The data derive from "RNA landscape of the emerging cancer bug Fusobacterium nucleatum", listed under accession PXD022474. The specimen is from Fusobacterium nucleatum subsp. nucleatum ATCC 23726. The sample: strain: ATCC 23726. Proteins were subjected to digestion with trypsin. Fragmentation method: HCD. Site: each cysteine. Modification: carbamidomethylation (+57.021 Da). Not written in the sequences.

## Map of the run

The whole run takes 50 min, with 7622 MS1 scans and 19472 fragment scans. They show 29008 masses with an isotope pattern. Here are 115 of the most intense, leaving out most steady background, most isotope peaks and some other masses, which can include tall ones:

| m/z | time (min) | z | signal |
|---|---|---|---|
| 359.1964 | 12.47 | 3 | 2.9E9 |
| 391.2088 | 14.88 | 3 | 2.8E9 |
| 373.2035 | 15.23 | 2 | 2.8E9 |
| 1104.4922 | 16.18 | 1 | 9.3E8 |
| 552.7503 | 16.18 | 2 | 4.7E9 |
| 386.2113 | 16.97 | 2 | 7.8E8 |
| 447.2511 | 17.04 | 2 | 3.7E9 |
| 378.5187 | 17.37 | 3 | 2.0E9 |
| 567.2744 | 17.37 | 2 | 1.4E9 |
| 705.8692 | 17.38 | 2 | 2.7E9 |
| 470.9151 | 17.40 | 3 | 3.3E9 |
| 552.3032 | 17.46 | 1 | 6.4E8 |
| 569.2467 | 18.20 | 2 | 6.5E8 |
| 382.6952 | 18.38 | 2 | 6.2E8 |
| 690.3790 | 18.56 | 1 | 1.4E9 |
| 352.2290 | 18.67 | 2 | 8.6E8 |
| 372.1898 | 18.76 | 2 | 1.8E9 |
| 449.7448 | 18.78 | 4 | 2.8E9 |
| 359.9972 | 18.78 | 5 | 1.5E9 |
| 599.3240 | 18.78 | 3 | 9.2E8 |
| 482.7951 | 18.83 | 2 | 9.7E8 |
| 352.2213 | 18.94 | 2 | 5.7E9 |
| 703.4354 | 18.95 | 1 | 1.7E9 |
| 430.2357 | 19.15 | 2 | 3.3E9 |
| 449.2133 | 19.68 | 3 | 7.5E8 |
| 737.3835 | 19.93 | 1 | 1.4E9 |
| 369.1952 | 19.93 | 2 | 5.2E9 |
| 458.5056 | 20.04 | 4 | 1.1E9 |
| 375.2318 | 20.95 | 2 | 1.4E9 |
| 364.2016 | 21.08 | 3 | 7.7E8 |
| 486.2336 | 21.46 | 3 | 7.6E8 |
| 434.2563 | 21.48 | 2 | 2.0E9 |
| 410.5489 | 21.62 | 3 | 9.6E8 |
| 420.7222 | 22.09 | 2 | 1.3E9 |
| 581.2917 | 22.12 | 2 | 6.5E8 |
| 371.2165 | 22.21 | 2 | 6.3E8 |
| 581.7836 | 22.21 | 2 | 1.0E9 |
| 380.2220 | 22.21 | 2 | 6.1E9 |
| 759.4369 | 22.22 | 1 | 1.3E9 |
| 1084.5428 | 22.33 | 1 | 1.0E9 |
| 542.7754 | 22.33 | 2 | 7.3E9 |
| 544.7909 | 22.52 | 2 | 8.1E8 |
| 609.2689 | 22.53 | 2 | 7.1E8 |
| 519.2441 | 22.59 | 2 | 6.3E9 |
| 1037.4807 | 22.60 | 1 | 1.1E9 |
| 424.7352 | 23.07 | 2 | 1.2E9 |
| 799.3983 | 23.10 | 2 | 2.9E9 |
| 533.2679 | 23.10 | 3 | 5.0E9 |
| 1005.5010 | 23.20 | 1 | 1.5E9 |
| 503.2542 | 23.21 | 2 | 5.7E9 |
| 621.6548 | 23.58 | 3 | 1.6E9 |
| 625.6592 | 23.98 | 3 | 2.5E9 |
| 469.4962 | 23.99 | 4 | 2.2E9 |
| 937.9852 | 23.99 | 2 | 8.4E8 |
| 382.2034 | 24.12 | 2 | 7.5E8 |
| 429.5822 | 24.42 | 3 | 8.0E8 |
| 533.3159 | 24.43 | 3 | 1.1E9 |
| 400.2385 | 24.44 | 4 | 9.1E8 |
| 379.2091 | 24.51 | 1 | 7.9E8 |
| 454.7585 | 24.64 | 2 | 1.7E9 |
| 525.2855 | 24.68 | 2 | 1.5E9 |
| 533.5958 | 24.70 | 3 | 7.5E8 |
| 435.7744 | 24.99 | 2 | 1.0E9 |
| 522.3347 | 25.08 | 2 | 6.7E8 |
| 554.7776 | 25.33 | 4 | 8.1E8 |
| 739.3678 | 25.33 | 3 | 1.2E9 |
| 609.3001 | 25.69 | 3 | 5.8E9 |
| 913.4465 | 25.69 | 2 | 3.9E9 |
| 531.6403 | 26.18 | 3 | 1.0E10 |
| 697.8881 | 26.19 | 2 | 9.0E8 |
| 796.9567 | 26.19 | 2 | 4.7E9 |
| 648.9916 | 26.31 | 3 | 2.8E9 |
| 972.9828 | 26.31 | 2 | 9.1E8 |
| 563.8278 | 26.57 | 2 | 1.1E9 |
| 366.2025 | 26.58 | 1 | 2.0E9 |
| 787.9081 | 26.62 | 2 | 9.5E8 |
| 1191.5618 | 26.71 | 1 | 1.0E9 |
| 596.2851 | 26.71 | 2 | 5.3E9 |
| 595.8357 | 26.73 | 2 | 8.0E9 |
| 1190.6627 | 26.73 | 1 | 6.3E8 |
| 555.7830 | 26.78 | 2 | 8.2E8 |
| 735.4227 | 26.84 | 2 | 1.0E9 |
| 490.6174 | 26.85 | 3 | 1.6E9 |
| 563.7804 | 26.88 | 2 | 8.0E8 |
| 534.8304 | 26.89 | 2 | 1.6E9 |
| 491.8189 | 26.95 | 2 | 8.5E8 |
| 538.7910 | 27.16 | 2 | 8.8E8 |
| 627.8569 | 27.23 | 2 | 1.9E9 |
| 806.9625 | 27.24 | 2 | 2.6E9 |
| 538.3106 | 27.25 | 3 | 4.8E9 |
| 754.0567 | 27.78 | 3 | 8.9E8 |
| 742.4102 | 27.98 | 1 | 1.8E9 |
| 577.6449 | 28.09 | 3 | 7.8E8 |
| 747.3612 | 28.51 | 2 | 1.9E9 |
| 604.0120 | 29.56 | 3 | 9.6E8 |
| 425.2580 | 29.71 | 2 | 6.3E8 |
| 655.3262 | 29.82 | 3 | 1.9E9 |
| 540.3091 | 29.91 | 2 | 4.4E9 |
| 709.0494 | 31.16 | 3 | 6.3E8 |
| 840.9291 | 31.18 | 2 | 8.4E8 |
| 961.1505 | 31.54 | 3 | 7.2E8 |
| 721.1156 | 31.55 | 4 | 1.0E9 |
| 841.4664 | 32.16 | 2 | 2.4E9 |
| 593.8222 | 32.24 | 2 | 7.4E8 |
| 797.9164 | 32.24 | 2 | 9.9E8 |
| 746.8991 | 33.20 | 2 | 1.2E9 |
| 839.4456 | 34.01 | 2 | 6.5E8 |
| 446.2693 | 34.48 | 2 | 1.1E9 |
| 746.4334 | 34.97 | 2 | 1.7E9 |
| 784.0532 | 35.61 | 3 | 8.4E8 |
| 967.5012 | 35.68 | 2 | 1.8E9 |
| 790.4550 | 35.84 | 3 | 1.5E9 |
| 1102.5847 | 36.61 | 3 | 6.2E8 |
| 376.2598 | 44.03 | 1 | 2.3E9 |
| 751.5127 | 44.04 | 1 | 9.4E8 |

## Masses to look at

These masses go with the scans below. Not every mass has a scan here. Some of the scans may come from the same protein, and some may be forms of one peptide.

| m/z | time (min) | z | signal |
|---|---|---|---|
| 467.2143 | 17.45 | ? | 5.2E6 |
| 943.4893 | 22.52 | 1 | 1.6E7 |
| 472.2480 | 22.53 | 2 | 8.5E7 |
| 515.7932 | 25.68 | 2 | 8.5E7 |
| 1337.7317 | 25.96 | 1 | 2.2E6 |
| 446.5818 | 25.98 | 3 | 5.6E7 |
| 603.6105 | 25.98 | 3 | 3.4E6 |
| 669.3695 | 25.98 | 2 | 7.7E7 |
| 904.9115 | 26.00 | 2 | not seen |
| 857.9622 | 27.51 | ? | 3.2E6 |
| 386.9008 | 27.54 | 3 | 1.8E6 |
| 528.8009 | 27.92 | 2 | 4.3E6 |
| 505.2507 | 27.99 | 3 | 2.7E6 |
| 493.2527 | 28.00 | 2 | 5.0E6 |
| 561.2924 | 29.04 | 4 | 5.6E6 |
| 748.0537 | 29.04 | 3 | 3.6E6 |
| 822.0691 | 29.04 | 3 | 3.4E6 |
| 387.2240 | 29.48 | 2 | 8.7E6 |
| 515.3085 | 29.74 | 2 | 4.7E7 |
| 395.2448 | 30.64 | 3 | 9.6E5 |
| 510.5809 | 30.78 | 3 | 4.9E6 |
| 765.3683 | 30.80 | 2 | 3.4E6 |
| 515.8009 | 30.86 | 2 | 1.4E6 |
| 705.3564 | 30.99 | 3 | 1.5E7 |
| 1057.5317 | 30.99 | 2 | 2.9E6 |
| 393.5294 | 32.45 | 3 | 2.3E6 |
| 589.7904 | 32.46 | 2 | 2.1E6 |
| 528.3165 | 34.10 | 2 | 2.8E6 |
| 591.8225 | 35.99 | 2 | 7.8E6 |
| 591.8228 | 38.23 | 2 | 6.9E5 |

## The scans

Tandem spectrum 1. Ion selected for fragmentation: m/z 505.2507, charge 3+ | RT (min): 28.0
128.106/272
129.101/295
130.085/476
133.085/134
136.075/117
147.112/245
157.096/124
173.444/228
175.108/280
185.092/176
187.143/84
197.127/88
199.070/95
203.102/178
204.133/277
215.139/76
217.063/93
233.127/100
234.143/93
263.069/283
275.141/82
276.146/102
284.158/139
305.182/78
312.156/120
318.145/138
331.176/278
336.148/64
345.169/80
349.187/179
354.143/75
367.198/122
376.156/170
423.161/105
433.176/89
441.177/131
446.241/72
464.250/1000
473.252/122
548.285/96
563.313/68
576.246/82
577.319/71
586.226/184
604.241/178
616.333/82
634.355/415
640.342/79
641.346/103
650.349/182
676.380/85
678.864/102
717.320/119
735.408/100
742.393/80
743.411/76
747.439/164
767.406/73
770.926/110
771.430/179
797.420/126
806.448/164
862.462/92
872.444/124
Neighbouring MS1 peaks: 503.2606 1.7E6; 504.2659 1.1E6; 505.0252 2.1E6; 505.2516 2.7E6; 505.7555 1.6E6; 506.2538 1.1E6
Fragment assignments: {"129.10": "y1-H2O", "130.09": "y1-NH3", "136.08": "Y immonium", "147.11": "y1", "199.07": "b2-H2O", "331.18": "y2-H2O", "349.19": "y2", "354.14": "b3", "423.16": "b4-H2O", "441.18": "b4", "563.31": "y4", "576.25": "a5", "586.23": "b5-H2O", "604.24": "b5", "650.35": "y5", "717.32": "b6", "797.42": "y6"}
Peptide call: TDHSYIFSTIW[Oxidation]K [fairly confident]
Protein: Metallo-beta-lactamase domain protein (fprA, D5RFV7)

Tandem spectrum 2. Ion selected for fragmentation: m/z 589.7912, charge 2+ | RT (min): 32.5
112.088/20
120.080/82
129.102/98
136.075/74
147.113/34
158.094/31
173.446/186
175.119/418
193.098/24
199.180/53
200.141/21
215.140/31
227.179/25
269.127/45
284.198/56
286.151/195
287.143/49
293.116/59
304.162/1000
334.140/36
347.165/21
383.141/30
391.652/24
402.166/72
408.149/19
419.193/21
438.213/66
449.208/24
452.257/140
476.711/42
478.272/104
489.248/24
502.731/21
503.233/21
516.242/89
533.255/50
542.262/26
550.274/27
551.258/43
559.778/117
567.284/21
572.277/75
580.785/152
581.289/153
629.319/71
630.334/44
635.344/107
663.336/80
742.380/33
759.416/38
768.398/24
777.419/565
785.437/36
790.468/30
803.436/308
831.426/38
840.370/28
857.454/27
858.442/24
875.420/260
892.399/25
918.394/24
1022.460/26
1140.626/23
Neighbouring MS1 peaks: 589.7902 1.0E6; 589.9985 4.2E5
Fragment assignments: {"112.09": "R-NH3 immonium", "158.09": "y1-NH3", "175.12": "y1", "199.18": "a2", "227.18": "b2", "284.20": "b3", "286.15": "y2-H2O", "304.16": "y2", "383.14": "y6-NH3 2+", "391.65": "y6 2+", "402.17": "y3-NH3", "419.19": "y3", "476.71": "y8 2+", "516.24": "y4", "533.26": "y9 2+", "580.79": "p-H2O 2+", "581.29": "p-H2O 2+ iso1", "629.32": "y5", "635.34": "a6", "663.34": "b6", "742.38": "b7-H2O", "875.42": "b8"}
Peptide call: LLGLDLPDER with a calcium ion in place of two protons (+37.947 Da) (unlocalised) [fairly confident]
Protein: Metallo-beta-lactamase domain protein (fprA, D5RFV7)

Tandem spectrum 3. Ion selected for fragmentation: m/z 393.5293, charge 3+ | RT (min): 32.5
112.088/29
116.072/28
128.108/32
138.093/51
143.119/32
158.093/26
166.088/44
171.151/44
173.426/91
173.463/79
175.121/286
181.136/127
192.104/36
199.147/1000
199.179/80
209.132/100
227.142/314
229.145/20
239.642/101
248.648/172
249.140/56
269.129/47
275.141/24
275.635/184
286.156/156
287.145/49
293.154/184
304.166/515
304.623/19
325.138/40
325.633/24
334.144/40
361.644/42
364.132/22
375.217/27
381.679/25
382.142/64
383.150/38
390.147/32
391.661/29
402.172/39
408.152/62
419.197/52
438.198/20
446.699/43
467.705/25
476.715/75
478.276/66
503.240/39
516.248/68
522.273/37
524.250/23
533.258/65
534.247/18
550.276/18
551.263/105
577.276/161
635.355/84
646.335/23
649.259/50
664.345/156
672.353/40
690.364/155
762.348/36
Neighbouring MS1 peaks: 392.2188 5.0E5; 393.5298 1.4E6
The same neutral mass as scan 2, at another charge and at about the same time. Recurring here: that scan's y1, y2, y3, y4, y6 2+, y8 2+ and y9 2+.
Fragment assignments: {"112.09": "R-NH3 immonium", "158.09": "y1-NH3", "175.12": "y1", "286.16": "y2-H2O", "304.17": "y2", "383.15": "y6-NH3 2+", "391.66": "y6 2+", "402.17": "y3-NH3", "419.20": "y3", "467.71": "y8-H2O 2+", "476.72": "y8 2+", "516.25": "y4", "524.25": "y9-H2O 2+", "533.26": "y9 2+"}
Peptide call: LLGLDLPDER with a calcium ion in place of two protons (+37.947 Da); the site is not settled [fairly confident]
Protein: Metallo-beta-lactamase domain protein (fprA, D5RFV7)

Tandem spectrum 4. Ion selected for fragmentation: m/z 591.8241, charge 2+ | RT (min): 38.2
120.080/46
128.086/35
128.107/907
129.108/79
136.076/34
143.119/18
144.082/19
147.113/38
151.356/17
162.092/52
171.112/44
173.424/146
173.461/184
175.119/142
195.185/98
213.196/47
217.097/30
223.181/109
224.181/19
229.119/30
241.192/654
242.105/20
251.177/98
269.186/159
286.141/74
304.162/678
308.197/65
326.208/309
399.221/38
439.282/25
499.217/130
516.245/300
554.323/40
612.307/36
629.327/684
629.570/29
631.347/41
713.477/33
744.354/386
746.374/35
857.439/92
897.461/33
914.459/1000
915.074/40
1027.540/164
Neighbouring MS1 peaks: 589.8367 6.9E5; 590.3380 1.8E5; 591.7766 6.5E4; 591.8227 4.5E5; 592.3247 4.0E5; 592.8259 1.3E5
Relative to scan 2, the neutral mass is about 4.07 Da heavier. Recurring here: that scan's y1, y2, y4 and y5.
Fragment assignments: {"128.11": "a1", "143.12": "internal LG-CO", "171.11": "internal LG", "175.12": "y1", "229.12": "internal LD", "241.19": "a2", "251.18": "b2-H2O", "269.19": "b2", "286.14": "internal GLD", "304.16": "y2", "308.20": "b3-H2O", "326.21": "b3", "499.22": "y4-NH3", "516.25": "y4", "554.32": "b5", "629.33": "y5", "744.35": "y6", "857.44": "y7", "914.46": "y8", "1027.54": "y9"}
Peptide call: [Acetyl]-LLGLDLPDER [leaning]
Protein: Metallo-beta-lactamase domain protein (fprA, D5RFV7), if the peptide is right

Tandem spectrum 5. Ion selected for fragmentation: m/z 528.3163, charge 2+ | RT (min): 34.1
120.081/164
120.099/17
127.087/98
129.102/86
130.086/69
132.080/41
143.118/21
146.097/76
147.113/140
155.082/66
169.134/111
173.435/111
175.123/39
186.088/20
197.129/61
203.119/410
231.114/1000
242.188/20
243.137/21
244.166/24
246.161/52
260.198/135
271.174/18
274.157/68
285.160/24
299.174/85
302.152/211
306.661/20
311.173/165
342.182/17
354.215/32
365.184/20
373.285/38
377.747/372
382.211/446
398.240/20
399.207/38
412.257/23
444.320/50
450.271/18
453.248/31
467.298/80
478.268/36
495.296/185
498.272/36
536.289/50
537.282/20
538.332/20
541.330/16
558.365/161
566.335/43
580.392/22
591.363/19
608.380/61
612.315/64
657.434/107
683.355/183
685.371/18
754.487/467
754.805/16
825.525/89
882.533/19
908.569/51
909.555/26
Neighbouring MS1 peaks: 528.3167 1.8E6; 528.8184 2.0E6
Fragment assignments: {"120.08": "F immonium", "129.10": "y1-H2O", "130.09": "y1-NH3", "146.10": "a1", "147.11": "y1", "169.13": "internal PV-CO", "186.09": "internal NA", "197.13": "internal PV", "203.12": "a2", "231.11": "b2", "242.19": "y2-H2O", "260.20": "y2", "271.17": "y5-NH3 2+", "274.16": "a3", "299.17": "internal NAI", "302.15": "b3", "311.17": "internal PVN", "373.29": "y3", "377.75": "y7 2+", "382.21": "internal APVN", "398.24": "internal VNAI", "399.21": "b4", "412.26": "internal NAIL", "444.32": "y4", "495.30": "internal PVNAI", "498.27": "b5", "558.37": "y5", "608.38": "internal PVNAIL", "612.32": "b6", "657.43": "y6", "683.36": "b7", "754.49": "y7", "825.53": "y8"}
Peptide call: [Delta:H(2)C(2)]-FGAPVNAILK [leaning]
Protein: Metallo-beta-lactamase domain protein (fprA, D5RFV7), if the peptide is right

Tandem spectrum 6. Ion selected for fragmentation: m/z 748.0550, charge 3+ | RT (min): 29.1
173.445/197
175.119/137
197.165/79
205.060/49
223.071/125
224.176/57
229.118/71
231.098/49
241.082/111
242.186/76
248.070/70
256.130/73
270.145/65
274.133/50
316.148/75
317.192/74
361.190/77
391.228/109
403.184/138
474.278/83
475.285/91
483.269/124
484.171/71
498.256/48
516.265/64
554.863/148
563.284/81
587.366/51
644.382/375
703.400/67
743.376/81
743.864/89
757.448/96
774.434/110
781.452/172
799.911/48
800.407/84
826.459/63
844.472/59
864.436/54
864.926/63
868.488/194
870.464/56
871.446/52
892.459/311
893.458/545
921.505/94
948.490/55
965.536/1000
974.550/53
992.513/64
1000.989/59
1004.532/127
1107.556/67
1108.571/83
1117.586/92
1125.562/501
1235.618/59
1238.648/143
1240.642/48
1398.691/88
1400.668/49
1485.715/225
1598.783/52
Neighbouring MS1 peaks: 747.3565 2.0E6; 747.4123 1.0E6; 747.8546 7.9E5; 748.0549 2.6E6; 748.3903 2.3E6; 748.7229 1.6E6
Fragment assignments: {"175.12": "y1", "224.18": "b2-H2O", "229.12": "internal VE", "242.19": "b2", "248.07": "internal SC", "316.15": "internal SVE", "391.23": "y6 2+", "403.18": "internal SSVE", "474.28": "y3", "483.27": "y8 2+", "563.28": "y9 2+", "587.37": "y4", "644.38": "y5", "757.45": "b7", "781.45": "y6", "799.91": "y13 2+", "800.41": "y13 2+ iso1", "826.46": "b8-H2O", "844.47": "b8", "864.44": "y14 2+", "868.49": "y7", "948.49": "y8-NH3", "965.54": "y8", "1000.99": "y17 2+", "1107.56": "y9-H2O", "1117.59": "b10", "1125.56": "y9", "1238.65": "y10", "1398.69": "y11", "1485.72": "y12", "1598.78": "b14"}
Peptide call: KLSSVEISCICPSHGLIWR [confident]
Protein: Metallo-beta-lactamase domain protein (fprA, D5RFV7)
Probably mixed in: EEQDAFALDSQLK/2 at m/z 747.36, with y4 475.29, y6 703.40, y7 774.43, y8 921.51

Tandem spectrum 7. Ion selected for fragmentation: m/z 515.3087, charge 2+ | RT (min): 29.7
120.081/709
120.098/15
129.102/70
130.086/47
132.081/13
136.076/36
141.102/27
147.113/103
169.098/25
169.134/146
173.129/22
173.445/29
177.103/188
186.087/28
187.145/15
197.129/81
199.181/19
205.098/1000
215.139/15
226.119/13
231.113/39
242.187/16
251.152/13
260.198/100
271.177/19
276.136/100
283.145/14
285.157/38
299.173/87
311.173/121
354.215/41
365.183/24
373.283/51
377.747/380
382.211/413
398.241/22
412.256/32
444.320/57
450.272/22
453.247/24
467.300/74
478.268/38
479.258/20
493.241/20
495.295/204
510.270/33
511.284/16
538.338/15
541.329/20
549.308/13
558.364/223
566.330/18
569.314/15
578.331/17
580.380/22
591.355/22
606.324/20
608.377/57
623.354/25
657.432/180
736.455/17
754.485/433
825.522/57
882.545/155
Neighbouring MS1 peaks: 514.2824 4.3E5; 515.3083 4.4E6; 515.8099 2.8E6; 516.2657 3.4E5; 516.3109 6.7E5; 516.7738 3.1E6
Fragment assignments: {"120.08": "F immonium", "129.10": "y1-H2O", "130.09": "y1-NH3", "141.10": "internal AP-CO", "147.11": "y1", "169.10": "internal AP", "169.13": "internal PV-CO", "177.10": "a2", "186.09": "internal NA", "197.13": "internal PV", "205.10": "b2", "226.12": "internal GAP", "242.19": "y2-H2O", "260.20": "y2", "276.14": "b3", "285.16": "internal VNA", "299.17": "internal NAI", "311.17": "internal PVN", "373.28": "y3", "377.75": "y7 2+", "382.21": "internal APVN", "398.24": "internal VNAI", "412.26": "internal NAIL", "444.32": "y4", "495.30": "internal PVNAI", "558.36": "y5", "608.38": "internal PVNAIL", "657.43": "y6", "754.49": "y7", "825.52": "y8", "882.55": "y9"}
Peptide call: FGAPVNAILK [confident]
Protein: Metallo-beta-lactamase domain protein (fprA, D5RFV7)

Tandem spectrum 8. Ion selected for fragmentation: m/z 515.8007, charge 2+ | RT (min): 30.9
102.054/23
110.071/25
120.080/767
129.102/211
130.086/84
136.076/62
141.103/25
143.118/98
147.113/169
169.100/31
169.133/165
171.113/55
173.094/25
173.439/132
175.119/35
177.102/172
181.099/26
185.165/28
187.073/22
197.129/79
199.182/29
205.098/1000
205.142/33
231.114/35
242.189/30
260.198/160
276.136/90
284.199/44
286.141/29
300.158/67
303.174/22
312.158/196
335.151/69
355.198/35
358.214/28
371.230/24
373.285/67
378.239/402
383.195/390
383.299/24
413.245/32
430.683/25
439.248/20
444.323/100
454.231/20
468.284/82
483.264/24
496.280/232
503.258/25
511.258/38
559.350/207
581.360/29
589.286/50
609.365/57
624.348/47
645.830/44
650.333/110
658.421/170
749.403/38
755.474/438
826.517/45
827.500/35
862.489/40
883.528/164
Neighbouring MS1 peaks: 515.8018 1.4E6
Compared with scan 7, the neutral mass is about 0.98 Da heavier. Recurring here: scan 7's b2, b3, y1, y2, y3 and y4. Moved by the same mass, divided by the ion's charge: scan 7's y5 to 559.35, y6 to 658.42, y7 to 755.47, y7 2+ to 378.24, y8 to 826.52.
Fragment assignments: {"120.08": "F immonium", "129.10": "y1-H2O", "130.09": "y1-NH3", "141.10": "internal AP-CO", "147.11": "y1", "169.10": "internal AP", "169.13": "internal PV-CO", "177.10": "a2", "187.07": "internal N[Deamidated]A", "197.13": "internal PV", "205.10": "b2", "242.19": "y2-H2O", "260.20": "y2", "276.14": "b3", "286.14": "internal VN[Deamidated]A", "300.16": "internal N[Deamidated]AI", "312.16": "internal PVN[Deamidated]", "373.29": "y3", "378.24": "y7 2+", "383.20": "internal APVN[Deamidated]", "413.25": "internal N[Deamidated]AIL", "444.32": "y4", "496.28": "internal PVN[Deamidated]AI", "559.35": "y5", "609.37": "internal PVN[Deamidated]AIL", "658.42": "y6", "755.47": "y7", "826.52": "y8", "883.53": "y9"}
Peptide call: FGAPVN[Deamidated]AILK [confident]
Protein: Metallo-beta-lactamase domain protein (fprA, D5RFV7)

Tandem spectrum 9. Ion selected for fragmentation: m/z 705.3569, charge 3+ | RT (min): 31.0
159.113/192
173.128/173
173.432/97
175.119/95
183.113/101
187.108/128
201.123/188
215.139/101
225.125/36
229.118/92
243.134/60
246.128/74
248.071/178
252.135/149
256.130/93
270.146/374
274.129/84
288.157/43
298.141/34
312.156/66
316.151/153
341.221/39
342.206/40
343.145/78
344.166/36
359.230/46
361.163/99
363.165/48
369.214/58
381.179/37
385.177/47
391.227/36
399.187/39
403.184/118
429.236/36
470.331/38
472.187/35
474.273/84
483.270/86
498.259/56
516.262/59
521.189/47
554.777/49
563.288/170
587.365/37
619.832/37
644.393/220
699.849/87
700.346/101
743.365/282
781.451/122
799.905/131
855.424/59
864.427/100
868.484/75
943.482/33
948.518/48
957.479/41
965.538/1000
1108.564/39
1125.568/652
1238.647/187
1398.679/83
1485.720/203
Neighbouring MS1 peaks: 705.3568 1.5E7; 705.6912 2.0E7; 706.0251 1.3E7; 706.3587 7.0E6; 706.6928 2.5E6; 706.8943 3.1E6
Compared with scan 6, this peptide measures about 128.09 Da lighter. The peaks in common include scan 6's y8 2+, y9, y9 2+, y10, y11, y12, y13 2+ and y14 2+.
Fragment assignments: {"159.11": "internal SV-CO", "173.13": "a2", "175.12": "y1", "183.11": "b2-H2O", "187.11": "internal SV", "201.12": "b2", "215.14": "internal EI-CO", "225.13": "internal EI-H2O", "229.12": "internal VE", "243.13": "internal EI", "248.07": "internal SC", "270.15": "b3-H2O", "288.16": "b3", "298.14": "internal SVE-H2O", "316.15": "internal SVE", "342.21": "internal VEI", "344.17": "y2-NH3", "369.21": "b4-H2O", "391.23": "y6 2+", "403.18": "internal SSVE", "429.24": "internal SVEI", "474.27": "y8-H2O 2+", "483.27": "y8 2+", "498.26": "b5-H2O", "516.26": "b5", "521.19": "internal SCIC", "554.78": "y9-NH3 2+", "563.29": "y9 2+", "587.37": "y4", "619.83": "y10 2+", "644.39": "y5", "699.85": "y11 2+", "700.35": "y11 2+ iso1", "743.37": "y12 2+", "781.45": "y6", "799.91": "y13 2+", "855.42": "y14-H2O 2+", "864.43": "y14 2+", "868.48": "y7", "948.52": "y8-NH3", "957.48": "y16 2+", "965.54": "y8", "1125.57": "y9", "1238.65": "y10", "1398.68": "y11", "1485.72": "y12"}
Peptide call: LSSVEISCICPSHGLIWR [confident]
Protein: Metallo-beta-lactamase domain protein (fprA, D5RFV7)

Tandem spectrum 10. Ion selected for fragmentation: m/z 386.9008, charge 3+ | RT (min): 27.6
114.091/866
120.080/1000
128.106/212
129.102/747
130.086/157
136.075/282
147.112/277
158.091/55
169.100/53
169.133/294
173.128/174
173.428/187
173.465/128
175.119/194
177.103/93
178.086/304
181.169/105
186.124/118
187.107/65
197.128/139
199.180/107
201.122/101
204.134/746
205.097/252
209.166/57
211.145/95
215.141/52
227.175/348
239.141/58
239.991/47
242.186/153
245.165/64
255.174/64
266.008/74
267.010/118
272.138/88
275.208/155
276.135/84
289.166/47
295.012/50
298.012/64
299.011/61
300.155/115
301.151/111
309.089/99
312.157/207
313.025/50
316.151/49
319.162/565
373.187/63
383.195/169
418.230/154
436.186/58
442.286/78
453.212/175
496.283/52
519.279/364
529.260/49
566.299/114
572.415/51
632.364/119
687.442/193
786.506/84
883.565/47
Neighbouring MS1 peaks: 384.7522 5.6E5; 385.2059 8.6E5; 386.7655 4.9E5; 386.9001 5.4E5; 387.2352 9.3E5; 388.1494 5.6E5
Relative to scan 8, the neutral mass is about 128.09 Da heavier. Recurring here: scan 8's b2, b3 and y1. Shifted by that mass, divided by the ion's charge: scan 8's y4 to 572.42 (y5 here), y5 to 687.44 (y6 here), y6 to 786.51 (y7 here), y7 to 883.57 (y8 here), y7 2+ to 442.29 (y8 2+ here).
Fragment assignments: {"120.08": "F immonium", "129.10": "y1-H2O", "130.09": "y1-NH3", "147.11": "y1", "177.10": "a2", "205.10": "b2", "275.21": "y2", "276.14": "b3", "300.16": "internal N[Deamidated]AI", "312.16": "internal PVN[Deamidated]", "373.19": "b4", "383.20": "internal APVN[Deamidated]", "442.29": "y8 2+", "572.42": "y5", "687.44": "y6", "786.51": "y7", "883.57": "y8"}
Peptide call: FGAPVN[Deamidated]AILKK [confident]
Protein: Metallo-beta-lactamase domain protein (fprA, D5RFV7)

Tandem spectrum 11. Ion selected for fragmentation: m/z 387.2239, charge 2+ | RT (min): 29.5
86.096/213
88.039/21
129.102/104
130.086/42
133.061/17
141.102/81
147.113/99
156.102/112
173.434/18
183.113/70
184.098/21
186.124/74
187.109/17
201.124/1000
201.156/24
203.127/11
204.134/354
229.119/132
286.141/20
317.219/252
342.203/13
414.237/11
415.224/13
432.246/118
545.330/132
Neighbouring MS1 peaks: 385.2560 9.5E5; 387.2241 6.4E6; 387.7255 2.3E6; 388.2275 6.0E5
Fragment assignments: {"86.10": "L/I immonium", "88.04": "a1", "129.10": "y1-H2O", "130.09": "y1-NH3", "147.11": "y1", "186.12": "y2-H2O", "187.11": "y2-NH3", "201.12": "a2", "204.13": "y2", "229.12": "b2", "286.14": "internal DLG", "317.22": "y3", "342.20": "b3", "414.24": "y4-H2O", "415.22": "y4-NH3", "432.25": "y4", "545.33": "y5"}
Peptide call: DILDLGK [fairly confident]
Protein: Metallo-beta-lactamase domain protein (fprA, D5RFV7)

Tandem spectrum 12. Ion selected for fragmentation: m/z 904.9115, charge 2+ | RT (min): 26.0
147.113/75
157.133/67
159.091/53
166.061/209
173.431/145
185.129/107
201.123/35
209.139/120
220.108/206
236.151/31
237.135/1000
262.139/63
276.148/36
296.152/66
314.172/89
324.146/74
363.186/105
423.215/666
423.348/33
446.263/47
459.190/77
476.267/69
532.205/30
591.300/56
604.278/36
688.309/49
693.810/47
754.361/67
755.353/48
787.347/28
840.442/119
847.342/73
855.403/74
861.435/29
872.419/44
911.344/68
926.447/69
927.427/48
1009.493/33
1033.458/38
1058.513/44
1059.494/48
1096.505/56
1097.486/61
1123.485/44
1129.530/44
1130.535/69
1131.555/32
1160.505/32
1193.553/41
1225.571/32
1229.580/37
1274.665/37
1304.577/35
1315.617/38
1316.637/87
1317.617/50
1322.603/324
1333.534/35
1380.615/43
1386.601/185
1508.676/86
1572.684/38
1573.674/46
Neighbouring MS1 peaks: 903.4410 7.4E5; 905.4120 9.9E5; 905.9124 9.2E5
Fragment assignments: {"147.11": "y1", "159.09": "W immonium", "209.14": "a2", "237.14": "b2", "262.14": "y2", "296.15": "internal HW-CO", "324.15": "internal HW", "363.19": "y3", "423.22": "b3", "476.27": "y4", "532.21": "internal PESM[Oxidation]A", "591.30": "y5", "693.81": "y12 2+", "754.36": "y6", "855.40": "y7", "926.45": "y8", "1160.51": "y10", "1322.60": "y12-CH4SO", "1333.53": "b11", "1386.60": "y12", "1572.68": "y13", "1573.67": "y13 iso1"}
Peptide call: VHWPESM[Oxidation]ATYDITDK [confident]
Protein: Metallo-beta-lactamase domain protein (fprA, D5RFV7)

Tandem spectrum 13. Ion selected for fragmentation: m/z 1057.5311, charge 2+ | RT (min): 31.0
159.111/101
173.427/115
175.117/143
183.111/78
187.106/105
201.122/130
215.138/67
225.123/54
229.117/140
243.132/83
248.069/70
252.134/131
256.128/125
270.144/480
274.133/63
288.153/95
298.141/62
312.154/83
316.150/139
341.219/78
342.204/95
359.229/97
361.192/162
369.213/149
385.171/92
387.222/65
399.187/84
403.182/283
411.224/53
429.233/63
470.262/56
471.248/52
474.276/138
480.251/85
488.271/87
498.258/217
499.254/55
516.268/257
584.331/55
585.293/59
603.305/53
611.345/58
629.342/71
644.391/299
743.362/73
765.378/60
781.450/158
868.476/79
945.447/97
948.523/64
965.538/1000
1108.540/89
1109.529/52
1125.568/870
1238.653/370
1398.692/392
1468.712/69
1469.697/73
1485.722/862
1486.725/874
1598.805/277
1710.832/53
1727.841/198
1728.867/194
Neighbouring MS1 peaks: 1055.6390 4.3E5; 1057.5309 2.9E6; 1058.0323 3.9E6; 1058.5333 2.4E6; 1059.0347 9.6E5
The same neutral mass as scan 9, in a different charge state and at about the same time. Shared peaks include scan 9's y6, y7, y8, y9, y10, y11, y12 and y12 2+.
Fragment assignments: {"175.12": "y1", "183.11": "b2-H2O", "201.12": "b2", "248.07": "internal SC", "270.14": "b3-H2O", "288.15": "b3", "298.14": "internal SVE-H2O", "316.15": "internal SVE", "342.20": "internal VEI", "359.23": "a4", "361.19": "y2", "369.21": "b4-H2O", "387.22": "b4", "403.18": "internal SSVE", "429.23": "internal SVEI", "474.28": "y3", "488.27": "a5", "498.26": "b5-H2O", "516.27": "b5", "611.35": "b6-H2O", "629.34": "b6", "644.39": "y5", "743.36": "y12 2+", "781.45": "y6", "868.48": "y7", "948.52": "y8-NH3", "965.54": "y8", "1108.54": "y9-NH3", "1125.57": "y9", "1238.65": "y10", "1398.69": "y11", "1485.72": "y12", "1486.73": "y12 iso1", "1598.81": "y13", "1710.83": "y14-NH3", "1727.84": "y14"}
Peptide call: LSSVEISCICPSHGLIWR [confident]
Protein: Metallo-beta-lactamase domain protein (fprA, D5RFV7)

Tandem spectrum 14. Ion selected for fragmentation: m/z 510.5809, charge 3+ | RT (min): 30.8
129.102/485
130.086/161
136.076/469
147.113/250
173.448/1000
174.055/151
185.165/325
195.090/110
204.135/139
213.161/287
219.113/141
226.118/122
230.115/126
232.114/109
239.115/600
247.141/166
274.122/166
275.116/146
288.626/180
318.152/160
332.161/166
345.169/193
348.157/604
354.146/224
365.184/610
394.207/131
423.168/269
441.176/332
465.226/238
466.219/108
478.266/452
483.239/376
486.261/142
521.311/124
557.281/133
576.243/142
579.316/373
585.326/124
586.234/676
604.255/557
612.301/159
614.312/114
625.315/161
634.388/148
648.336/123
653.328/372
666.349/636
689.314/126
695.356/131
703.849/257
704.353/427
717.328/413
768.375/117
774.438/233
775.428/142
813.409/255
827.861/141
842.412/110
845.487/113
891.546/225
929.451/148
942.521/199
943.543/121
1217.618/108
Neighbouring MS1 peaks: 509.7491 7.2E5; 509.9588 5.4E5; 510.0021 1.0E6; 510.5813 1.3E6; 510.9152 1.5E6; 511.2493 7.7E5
Relative to scan 1, this peptide measures about 15.99 Da heavier. Recurring here: scan 1's b3, b4, b6 and y1. Moved by the same mass: scan 1's y2 to 365.18, y4 to 579.32, y5 to 666.35, y6 to 813.41.
Fragment assignments: {"129.10": "y1-H2O", "130.09": "y1-NH3", "136.08": "Y immonium", "147.11": "y1", "348.16": "y2-NH3", "354.15": "b3", "365.18": "y2", "423.17": "b4-H2O", "441.18": "b4", "478.27": "y3", "579.32": "y4", "586.23": "b5-H2O", "648.34": "y5-H2O", "666.35": "y5", "717.33": "b6", "813.41": "y6"}
Peptide call: TDHSYIFSTIW[Dioxidation]K [fairly confident]
Protein: Metallo-beta-lactamase domain protein (fprA, D5RFV7)

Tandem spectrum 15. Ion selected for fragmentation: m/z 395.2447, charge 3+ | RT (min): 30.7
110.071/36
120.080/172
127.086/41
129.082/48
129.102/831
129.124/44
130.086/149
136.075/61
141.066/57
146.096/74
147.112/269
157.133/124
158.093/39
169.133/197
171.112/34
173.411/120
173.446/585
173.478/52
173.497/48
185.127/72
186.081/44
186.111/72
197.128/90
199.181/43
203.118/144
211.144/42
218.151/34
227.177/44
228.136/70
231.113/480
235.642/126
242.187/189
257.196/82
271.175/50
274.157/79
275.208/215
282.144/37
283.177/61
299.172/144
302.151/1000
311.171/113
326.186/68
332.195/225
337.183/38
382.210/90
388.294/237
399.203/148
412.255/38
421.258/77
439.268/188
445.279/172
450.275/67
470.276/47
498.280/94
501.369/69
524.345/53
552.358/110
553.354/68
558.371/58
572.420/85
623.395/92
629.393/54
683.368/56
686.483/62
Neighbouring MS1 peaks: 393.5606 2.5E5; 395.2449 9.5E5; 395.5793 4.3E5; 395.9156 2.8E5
Relative to scan 10, the neutral mass is about 25.03 Da heavier. The peaks in common include that scan's y1, y2 and y5.
Fragment assignments: {"120.08": "F immonium", "129.10": "y1-H2O", "130.09": "y1-NH3", "146.10": "a1", "147.11": "y1", "203.12": "a2", "231.11": "b2", "257.20": "y2-H2O", "274.16": "a3", "275.21": "y2", "299.17": "internal NAI", "302.15": "b3", "311.17": "internal PVN", "382.21": "internal APVN", "388.29": "y3", "399.20": "b4", "412.26": "internal NAIL", "470.28": "a5", "498.28": "b5", "501.37": "y4", "572.42": "y5"}
Peptide call: [Delta:H(2)C(2)]-FGAPVNAILKK [fairly confident]
Protein: Metallo-beta-lactamase domain protein (fprA, D5RFV7)

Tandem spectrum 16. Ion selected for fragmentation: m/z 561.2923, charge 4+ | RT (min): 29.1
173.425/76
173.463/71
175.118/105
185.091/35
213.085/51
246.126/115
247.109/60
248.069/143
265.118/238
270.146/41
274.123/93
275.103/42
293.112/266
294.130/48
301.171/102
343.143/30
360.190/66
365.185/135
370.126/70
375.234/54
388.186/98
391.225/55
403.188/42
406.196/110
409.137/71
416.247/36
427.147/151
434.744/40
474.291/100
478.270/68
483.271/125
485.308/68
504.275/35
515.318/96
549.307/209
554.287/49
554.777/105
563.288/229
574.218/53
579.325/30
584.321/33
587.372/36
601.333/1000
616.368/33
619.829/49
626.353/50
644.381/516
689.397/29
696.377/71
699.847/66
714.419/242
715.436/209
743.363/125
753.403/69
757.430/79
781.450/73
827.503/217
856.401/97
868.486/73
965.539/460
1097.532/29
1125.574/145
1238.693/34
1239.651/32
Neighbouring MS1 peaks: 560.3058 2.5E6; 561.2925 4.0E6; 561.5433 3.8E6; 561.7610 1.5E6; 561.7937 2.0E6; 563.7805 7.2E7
Same neutral mass as scan 6, in a different charge state and at about the same time. Shared peaks include that scan's y5, y6, y6 2+, y7, y8, y8 2+, y9 and y9 2+.
Fragment assignments: {"175.12": "y1", "391.23": "y6 2+", "416.25": "b4", "434.74": "y7 2+", "474.29": "y3", "483.27": "y8 2+", "515.32": "b5", "554.29": "y9-H2O 2+", "554.78": "y9-NH3 2+", "563.29": "y9 2+", "587.37": "y4", "619.83": "y10 2+", "626.35": "b6-H2O", "644.38": "y5", "699.85": "y11 2+", "743.36": "y12 2+", "757.43": "b7", "781.45": "y6", "868.49": "y7", "965.54": "y8", "1125.57": "y9"}
Peptide call: KLSSVEISCICPSHGLIWR [confident]
Protein: Metallo-beta-lactamase domain protein (fprA, D5RFV7)
Probably mixed in: EYIIPSIER/2 at m/z 560.31, with b2 293.11, b3 406.20, y5 601.33, y6 714.42, y7 827.50

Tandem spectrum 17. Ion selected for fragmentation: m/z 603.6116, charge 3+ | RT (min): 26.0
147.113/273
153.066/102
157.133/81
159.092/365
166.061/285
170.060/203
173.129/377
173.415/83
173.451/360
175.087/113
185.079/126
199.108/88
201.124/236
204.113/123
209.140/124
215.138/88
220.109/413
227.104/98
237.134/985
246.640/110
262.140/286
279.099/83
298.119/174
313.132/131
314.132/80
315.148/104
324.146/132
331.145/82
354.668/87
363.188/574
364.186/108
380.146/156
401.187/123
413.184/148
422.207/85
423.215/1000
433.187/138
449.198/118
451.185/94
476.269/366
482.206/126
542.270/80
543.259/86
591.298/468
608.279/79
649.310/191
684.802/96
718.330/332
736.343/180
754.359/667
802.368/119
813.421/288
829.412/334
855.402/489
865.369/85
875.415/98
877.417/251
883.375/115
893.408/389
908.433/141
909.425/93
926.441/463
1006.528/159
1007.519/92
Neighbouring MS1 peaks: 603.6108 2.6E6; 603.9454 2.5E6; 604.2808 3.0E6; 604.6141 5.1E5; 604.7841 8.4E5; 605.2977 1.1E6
Same neutral mass as scan 12, in a different charge state and at about the same time. Recurring here: that scan's y1, y2, y3, y4, y5, y6, y7 and y8.
Fragment assignments: {"147.11": "y1", "159.09": "W immonium", "199.11": "internal PE-CO", "209.14": "a2", "215.14": "internal IT", "227.10": "internal PE", "237.13": "b2", "262.14": "y2", "279.10": "internal YD", "324.15": "internal HW", "363.19": "y3", "380.15": "internal TYD", "413.18": "internal WPE", "423.22": "b3", "433.19": "b7-H2O 2+", "451.19": "internal ATYD", "476.27": "y4", "591.30": "y5", "649.31": "b5", "684.80": "y12-H2O 2+", "718.33": "b6-H2O", "736.34": "b6", "754.36": "y6", "855.40": "y7", "865.37": "b7-H2O", "883.38": "b7", "908.43": "y8-H2O", "909.43": "y8-NH3", "926.44": "y8"}
Peptide call: VHWPESM[Oxidation]ATYDITDK [confident]
Protein: Metallo-beta-lactamase domain protein (fprA, D5RFV7)

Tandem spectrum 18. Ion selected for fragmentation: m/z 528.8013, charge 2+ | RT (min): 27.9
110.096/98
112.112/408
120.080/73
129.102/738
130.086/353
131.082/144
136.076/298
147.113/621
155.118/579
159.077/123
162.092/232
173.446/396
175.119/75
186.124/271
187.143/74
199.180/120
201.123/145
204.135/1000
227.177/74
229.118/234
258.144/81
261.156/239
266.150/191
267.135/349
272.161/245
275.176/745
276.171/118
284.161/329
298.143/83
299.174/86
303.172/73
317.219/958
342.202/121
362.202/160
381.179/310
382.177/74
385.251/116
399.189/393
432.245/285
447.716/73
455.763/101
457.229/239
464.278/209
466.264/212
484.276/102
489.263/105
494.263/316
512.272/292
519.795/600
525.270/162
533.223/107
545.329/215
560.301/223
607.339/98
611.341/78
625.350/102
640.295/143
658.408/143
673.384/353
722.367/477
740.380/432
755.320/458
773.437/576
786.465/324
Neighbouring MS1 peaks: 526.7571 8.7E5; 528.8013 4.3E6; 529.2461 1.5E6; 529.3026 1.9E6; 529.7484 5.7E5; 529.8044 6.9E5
Against scan 11, the neutral mass is about 283.15 Da heavier. Shared peaks include that scan's y1, y2, y3, y4 and y5. Moved by the same mass: scan 11's b2 to 512.27 (b4 here), b3 to 625.35 (b5 here).
Fragment assignments: {"129.10": "y1-H2O", "130.09": "y1-NH3", "147.11": "y1", "186.12": "y2-H2O", "199.18": "internal IL-CO", "201.12": "internal DI-CO", "204.14": "y2", "227.18": "internal IL", "229.12": "internal DI", "266.15": "b2-H2O", "267.14": "b2-NH3", "284.16": "b2", "317.22": "y3", "342.20": "internal DIL", "381.18": "b3-H2O", "399.19": "b3", "432.25": "y4", "457.23": "internal DILD", "484.28": "a4", "494.26": "b4-H2O", "512.27": "b4", "519.80": "p-H2O 2+", "545.33": "y5", "607.34": "b5-H2O", "625.35": "b5", "658.41": "y6", "722.37": "b6-H2O", "740.38": "b6", "773.44": "y7"}
Peptide call: [Delta:H(2)C(2)]-EKDILDLGK [fairly confident]
Protein: Metallo-beta-lactamase domain protein (fprA, D5RFV7)

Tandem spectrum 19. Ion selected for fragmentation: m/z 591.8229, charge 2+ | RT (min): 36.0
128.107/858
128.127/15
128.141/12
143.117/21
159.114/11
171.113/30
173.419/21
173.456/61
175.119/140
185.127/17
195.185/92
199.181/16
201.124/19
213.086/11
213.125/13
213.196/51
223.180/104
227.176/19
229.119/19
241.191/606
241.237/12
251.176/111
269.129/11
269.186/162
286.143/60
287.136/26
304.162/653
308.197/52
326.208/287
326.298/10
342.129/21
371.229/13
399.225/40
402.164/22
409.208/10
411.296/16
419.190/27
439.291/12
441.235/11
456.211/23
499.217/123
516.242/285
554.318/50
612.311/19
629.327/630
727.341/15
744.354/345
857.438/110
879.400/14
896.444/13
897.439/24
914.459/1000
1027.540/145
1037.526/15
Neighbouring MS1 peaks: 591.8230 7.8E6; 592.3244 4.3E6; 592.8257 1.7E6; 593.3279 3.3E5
Compared with scan 2, the neutral mass is about 4.06 Da heavier. The peaks in common include that scan's y1, y2, y3, y4 and y5.
Fragment assignments: {"128.11": "a1", "143.12": "internal LG-CO", "171.11": "internal LG", "175.12": "y1", "201.12": "internal LD-CO", "213.09": "internal PD", "229.12": "internal LD", "241.19": "a2", "251.18": "b2-H2O", "269.19": "b2", "287.14": "y2-NH3", "304.16": "y2", "308.20": "b3-H2O", "326.21": "b3", "342.13": "internal PDE", "399.23": "internal LGLD", "402.16": "y3-NH3", "411.30": "a4", "419.19": "y3", "439.29": "b4", "499.22": "y4-NH3", "516.24": "y4", "554.32": "b5", "629.33": "y5", "744.35": "y6", "857.44": "y7", "896.44": "y8-H2O", "897.44": "y8-NH3", "914.46": "y8", "1027.54": "y9"}
Peptide call: [Acetyl]-LLGLDLPDER [leaning]
Protein: Metallo-beta-lactamase domain protein (fprA, D5RFV7), if the peptide is right

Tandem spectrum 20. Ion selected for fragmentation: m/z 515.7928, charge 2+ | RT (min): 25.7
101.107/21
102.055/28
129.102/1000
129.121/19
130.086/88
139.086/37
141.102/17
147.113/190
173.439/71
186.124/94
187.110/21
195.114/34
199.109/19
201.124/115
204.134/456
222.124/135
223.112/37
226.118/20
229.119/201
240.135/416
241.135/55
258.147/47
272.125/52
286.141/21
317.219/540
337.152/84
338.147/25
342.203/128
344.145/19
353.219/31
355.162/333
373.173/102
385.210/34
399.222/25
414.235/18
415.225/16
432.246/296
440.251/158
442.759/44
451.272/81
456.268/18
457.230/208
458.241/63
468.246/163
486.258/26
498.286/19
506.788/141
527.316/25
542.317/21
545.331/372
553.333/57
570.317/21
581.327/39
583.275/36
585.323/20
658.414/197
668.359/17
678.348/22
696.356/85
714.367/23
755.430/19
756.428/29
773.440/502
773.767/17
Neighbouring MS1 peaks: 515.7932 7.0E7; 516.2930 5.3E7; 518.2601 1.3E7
Relative to scan 18, this peptide measures about 26.02 Da lighter. Shared peaks include scan 18's y1, y2, y3, y4, y5, y6 and y7. Moved by the same mass: that scan's b2 to 258.15, b3 to 373.17, b4 to 486.26, b6 to 714.37.
Fragment assignments: {"101.11": "K immonium", "102.06": "a1", "129.10": "y1-H2O", "130.09": "y1-NH3", "147.11": "y1", "186.12": "y2-H2O", "187.11": "y2-NH3", "201.12": "internal DI-CO", "204.13": "y2", "229.12": "internal DI", "240.14": "b2-H2O", "258.15": "b2", "286.14": "internal DLG", "317.22": "y3", "342.20": "internal DIL", "355.16": "b3-H2O", "373.17": "b3", "399.22": "internal LDLG", "414.24": "b7 2+", "415.23": "y4-NH3", "432.25": "y4", "442.76": "y8-NH3 2+", "451.27": "y8 2+", "457.23": "internal DILD", "468.25": "b4-H2O", "486.26": "b4", "506.79": "p-H2O 2+", "527.32": "y5-H2O", "545.33": "y5", "581.33": "b5-H2O", "658.41": "y6", "696.36": "b6-H2O", "714.37": "b6", "755.43": "y7-H2O", "773.44": "y7"}
Peptide call: EKDILDLGK [confident]
Protein: Metallo-beta-lactamase domain protein (fprA, D5RFV7)

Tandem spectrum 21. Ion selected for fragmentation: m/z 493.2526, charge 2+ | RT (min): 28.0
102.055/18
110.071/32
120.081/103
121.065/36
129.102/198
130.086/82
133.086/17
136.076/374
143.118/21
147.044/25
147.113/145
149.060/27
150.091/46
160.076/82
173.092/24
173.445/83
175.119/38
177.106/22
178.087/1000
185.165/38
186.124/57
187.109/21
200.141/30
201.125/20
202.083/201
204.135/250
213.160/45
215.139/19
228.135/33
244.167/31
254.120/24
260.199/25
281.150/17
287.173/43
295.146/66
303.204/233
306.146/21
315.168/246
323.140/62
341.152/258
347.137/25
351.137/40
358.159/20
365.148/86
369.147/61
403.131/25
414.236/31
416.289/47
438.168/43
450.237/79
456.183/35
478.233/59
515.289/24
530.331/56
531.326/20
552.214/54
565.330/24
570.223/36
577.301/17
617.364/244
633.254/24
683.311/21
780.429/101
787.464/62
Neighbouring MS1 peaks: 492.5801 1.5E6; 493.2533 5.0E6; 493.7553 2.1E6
Fragment assignments: {"129.10": "y1-H2O", "130.09": "y1-NH3", "136.08": "Y immonium", "147.11": "y1", "178.09": "a1", "185.17": "internal IV-CO", "186.12": "y2-H2O", "187.11": "y2-NH3", "200.14": "internal NI-CO", "202.08": "internal SN", "204.14": "y2", "213.16": "internal IV", "228.14": "internal NI", "303.20": "y3", "315.17": "internal SNI", "341.15": "a2", "347.14": "internal YSN-H2O", "351.14": "b2-H2O", "365.15": "internal YSN", "369.15": "b2", "414.24": "internal SNIV", "416.29": "y4", "438.17": "b3-H2O", "456.18": "b3", "478.23": "internal YSNI", "530.33": "y5", "552.21": "b4-H2O", "570.22": "b4", "617.36": "y6", "683.31": "b5", "780.43": "y7"}
Peptide call: [Acetyl]-YYSNIVGK [fairly confident]
Protein: Metallo-beta-lactamase domain protein (fprA, D5RFV7)

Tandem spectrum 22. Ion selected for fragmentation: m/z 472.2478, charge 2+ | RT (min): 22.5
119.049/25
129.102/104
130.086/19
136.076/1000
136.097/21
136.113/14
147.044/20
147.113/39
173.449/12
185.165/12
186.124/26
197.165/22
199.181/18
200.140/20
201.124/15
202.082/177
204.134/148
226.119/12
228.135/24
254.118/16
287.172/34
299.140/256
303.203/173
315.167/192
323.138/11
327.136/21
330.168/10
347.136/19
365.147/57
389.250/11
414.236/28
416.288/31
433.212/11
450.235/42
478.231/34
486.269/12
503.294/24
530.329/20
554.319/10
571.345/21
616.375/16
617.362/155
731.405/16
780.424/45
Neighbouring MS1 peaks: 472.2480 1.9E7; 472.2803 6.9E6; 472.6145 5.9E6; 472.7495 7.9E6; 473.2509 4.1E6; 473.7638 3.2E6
Compared with scan 21, the neutral mass is about 42.01 Da lighter. Recurring here: scan 21's y1, y2, y3, y4, y5, y6 and y7. Shifted by that mass: scan 21's b2 to 327.14.
Fragment assignments: {"129.10": "y1-H2O", "130.09": "y1-NH3", "136.08": "Y immonium", "147.11": "y1", "186.12": "y2-H2O", "200.14": "internal NI-CO", "202.08": "internal SN", "204.13": "y2", "228.14": "internal NI", "299.14": "a2", "303.20": "y3", "315.17": "internal SNI", "327.14": "b2", "347.14": "internal YSN-H2O", "365.15": "internal YSN", "414.24": "internal SNIV", "416.29": "y4", "478.23": "internal YSNI", "530.33": "y5", "617.36": "y6", "780.42": "y7"}
Peptide call: YYSNIVGK [confident]
Protein: Metallo-beta-lactamase domain protein (fprA, D5RFV7)

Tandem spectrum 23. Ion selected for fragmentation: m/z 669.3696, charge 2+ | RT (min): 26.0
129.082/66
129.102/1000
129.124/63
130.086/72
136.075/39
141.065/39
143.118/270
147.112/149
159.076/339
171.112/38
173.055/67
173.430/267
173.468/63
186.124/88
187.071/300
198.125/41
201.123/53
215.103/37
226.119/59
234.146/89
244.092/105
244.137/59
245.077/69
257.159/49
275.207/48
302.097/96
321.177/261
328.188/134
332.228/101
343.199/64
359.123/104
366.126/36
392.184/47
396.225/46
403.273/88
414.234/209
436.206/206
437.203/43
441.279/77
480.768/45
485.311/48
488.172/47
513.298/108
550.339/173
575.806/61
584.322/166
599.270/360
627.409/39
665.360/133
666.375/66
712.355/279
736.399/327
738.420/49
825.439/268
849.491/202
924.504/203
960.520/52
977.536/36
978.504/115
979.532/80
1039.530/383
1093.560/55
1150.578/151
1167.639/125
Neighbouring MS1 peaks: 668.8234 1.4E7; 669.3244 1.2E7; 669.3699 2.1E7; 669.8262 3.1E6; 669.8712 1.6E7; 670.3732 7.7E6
Fragment assignments: {"129.10": "y1-H2O", "130.09": "y1-NH3", "136.08": "Y immonium", "143.12": "a2", "147.11": "y1", "171.11": "b2", "215.10": "internal DV", "234.15": "y2", "321.18": "y3", "328.19": "internal DVI", "343.20": "internal KDV", "392.18": "internal IYD", "396.23": "b4-H2O", "414.23": "b4", "436.21": "y4", "485.31": "a5", "513.30": "b5", "575.81": "y10-NH3 2+", "584.32": "y10 2+", "599.27": "y5", "712.36": "y6", "825.44": "y7", "924.50": "y8", "1039.53": "y9", "1167.64": "y10"}
Peptide call: GIKDVIIYDSSK [confident]
Protein: Metallo-beta-lactamase domain protein (fprA, D5RFV7)
Probably mixed in: DAGDELADFAGKK/2 at m/z 668.82, with b2 187.07, b3 244.09, y2 275.21, y3 332.23, b4 359.12, y5 550.34, y6 665.36, y7 736.40, y10 1093.56, y11 1150.58

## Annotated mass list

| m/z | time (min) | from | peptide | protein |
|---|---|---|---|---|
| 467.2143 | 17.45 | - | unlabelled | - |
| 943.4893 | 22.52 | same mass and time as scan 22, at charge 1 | YYSNIVGK | fprA |
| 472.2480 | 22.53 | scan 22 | YYSNIVGK | fprA |
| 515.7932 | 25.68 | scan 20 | EKDILDLGK | fprA |
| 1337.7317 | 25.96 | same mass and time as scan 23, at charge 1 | GIKDVIIYDSSK | fprA |
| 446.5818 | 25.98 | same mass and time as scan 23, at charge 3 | GIKDVIIYDSSK | fprA |
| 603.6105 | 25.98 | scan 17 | VHWPESM[Oxidation]ATYDITDK | fprA |
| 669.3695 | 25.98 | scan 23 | GIKDVIIYDSSK | fprA |
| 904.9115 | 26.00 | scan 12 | VHWPESM[Oxidation]ATYDITDK | fprA |
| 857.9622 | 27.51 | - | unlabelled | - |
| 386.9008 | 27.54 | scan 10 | FGAPVN[Deamidated]AILKK | fprA |
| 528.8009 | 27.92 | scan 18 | [Delta:H(2)C(2)]-EKDILDLGK | fprA |
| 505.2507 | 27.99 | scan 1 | TDHSYIFSTIW[Oxidation]K | fprA |
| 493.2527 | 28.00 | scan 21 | [Acetyl]-YYSNIVGK | fprA |
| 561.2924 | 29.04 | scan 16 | KLSSVEISCICPSHGLIWR | fprA |
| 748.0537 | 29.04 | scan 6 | KLSSVEISCICPSHGLIWR | fprA |
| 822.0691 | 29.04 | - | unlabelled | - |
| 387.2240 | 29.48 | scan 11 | DILDLGK | fprA |
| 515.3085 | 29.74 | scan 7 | FGAPVNAILK | fprA |
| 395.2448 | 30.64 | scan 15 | [Delta:H(2)C(2)]-FGAPVNAILKK | fprA |
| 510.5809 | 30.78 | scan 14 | TDHSYIFSTIW[Dioxidation]K | fprA |
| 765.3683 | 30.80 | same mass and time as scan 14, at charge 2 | TDHSYIFSTIW[Dioxidation]K | fprA |
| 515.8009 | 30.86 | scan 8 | FGAPVN[Deamidated]AILK | fprA |
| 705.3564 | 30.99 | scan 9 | LSSVEISCICPSHGLIWR | fprA |
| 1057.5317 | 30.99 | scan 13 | LSSVEISCICPSHGLIWR | fprA |
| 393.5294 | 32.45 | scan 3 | LLGLDLPDER, carrying a calcium ion in place of two protons (+37.947 Da) at an undetermined site | fprA |
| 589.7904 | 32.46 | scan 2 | LLGLDLPDER plus a calcium ion in place of two protons (+37.947 Da), site not determined | fprA |
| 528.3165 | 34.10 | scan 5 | [Delta:H(2)C(2)]-FGAPVNAILK (uncertain) | fprA, if the peptide is right |
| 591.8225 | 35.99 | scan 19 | [Acetyl]-LLGLDLPDER (uncertain) | fprA, if the peptide is right |
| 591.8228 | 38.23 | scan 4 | [Acetyl]-LLGLDLPDER (uncertain) | fprA, if the peptide is right |

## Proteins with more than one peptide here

- Scans 1, 2, 3, 6, 7, 8, 9, 10, 11, 12, 13, 14, 15, 16, 17, 18, 20, 21, 22 and 23: 11 peptides of Metallo-beta-lactamase domain protein (fprA, D5RFV7). These scans cover residues 113-122, 128-136, 147-161, 196-232 and 281-304 of its 403 residues. Scans 4, 5 and 19 may belong here too.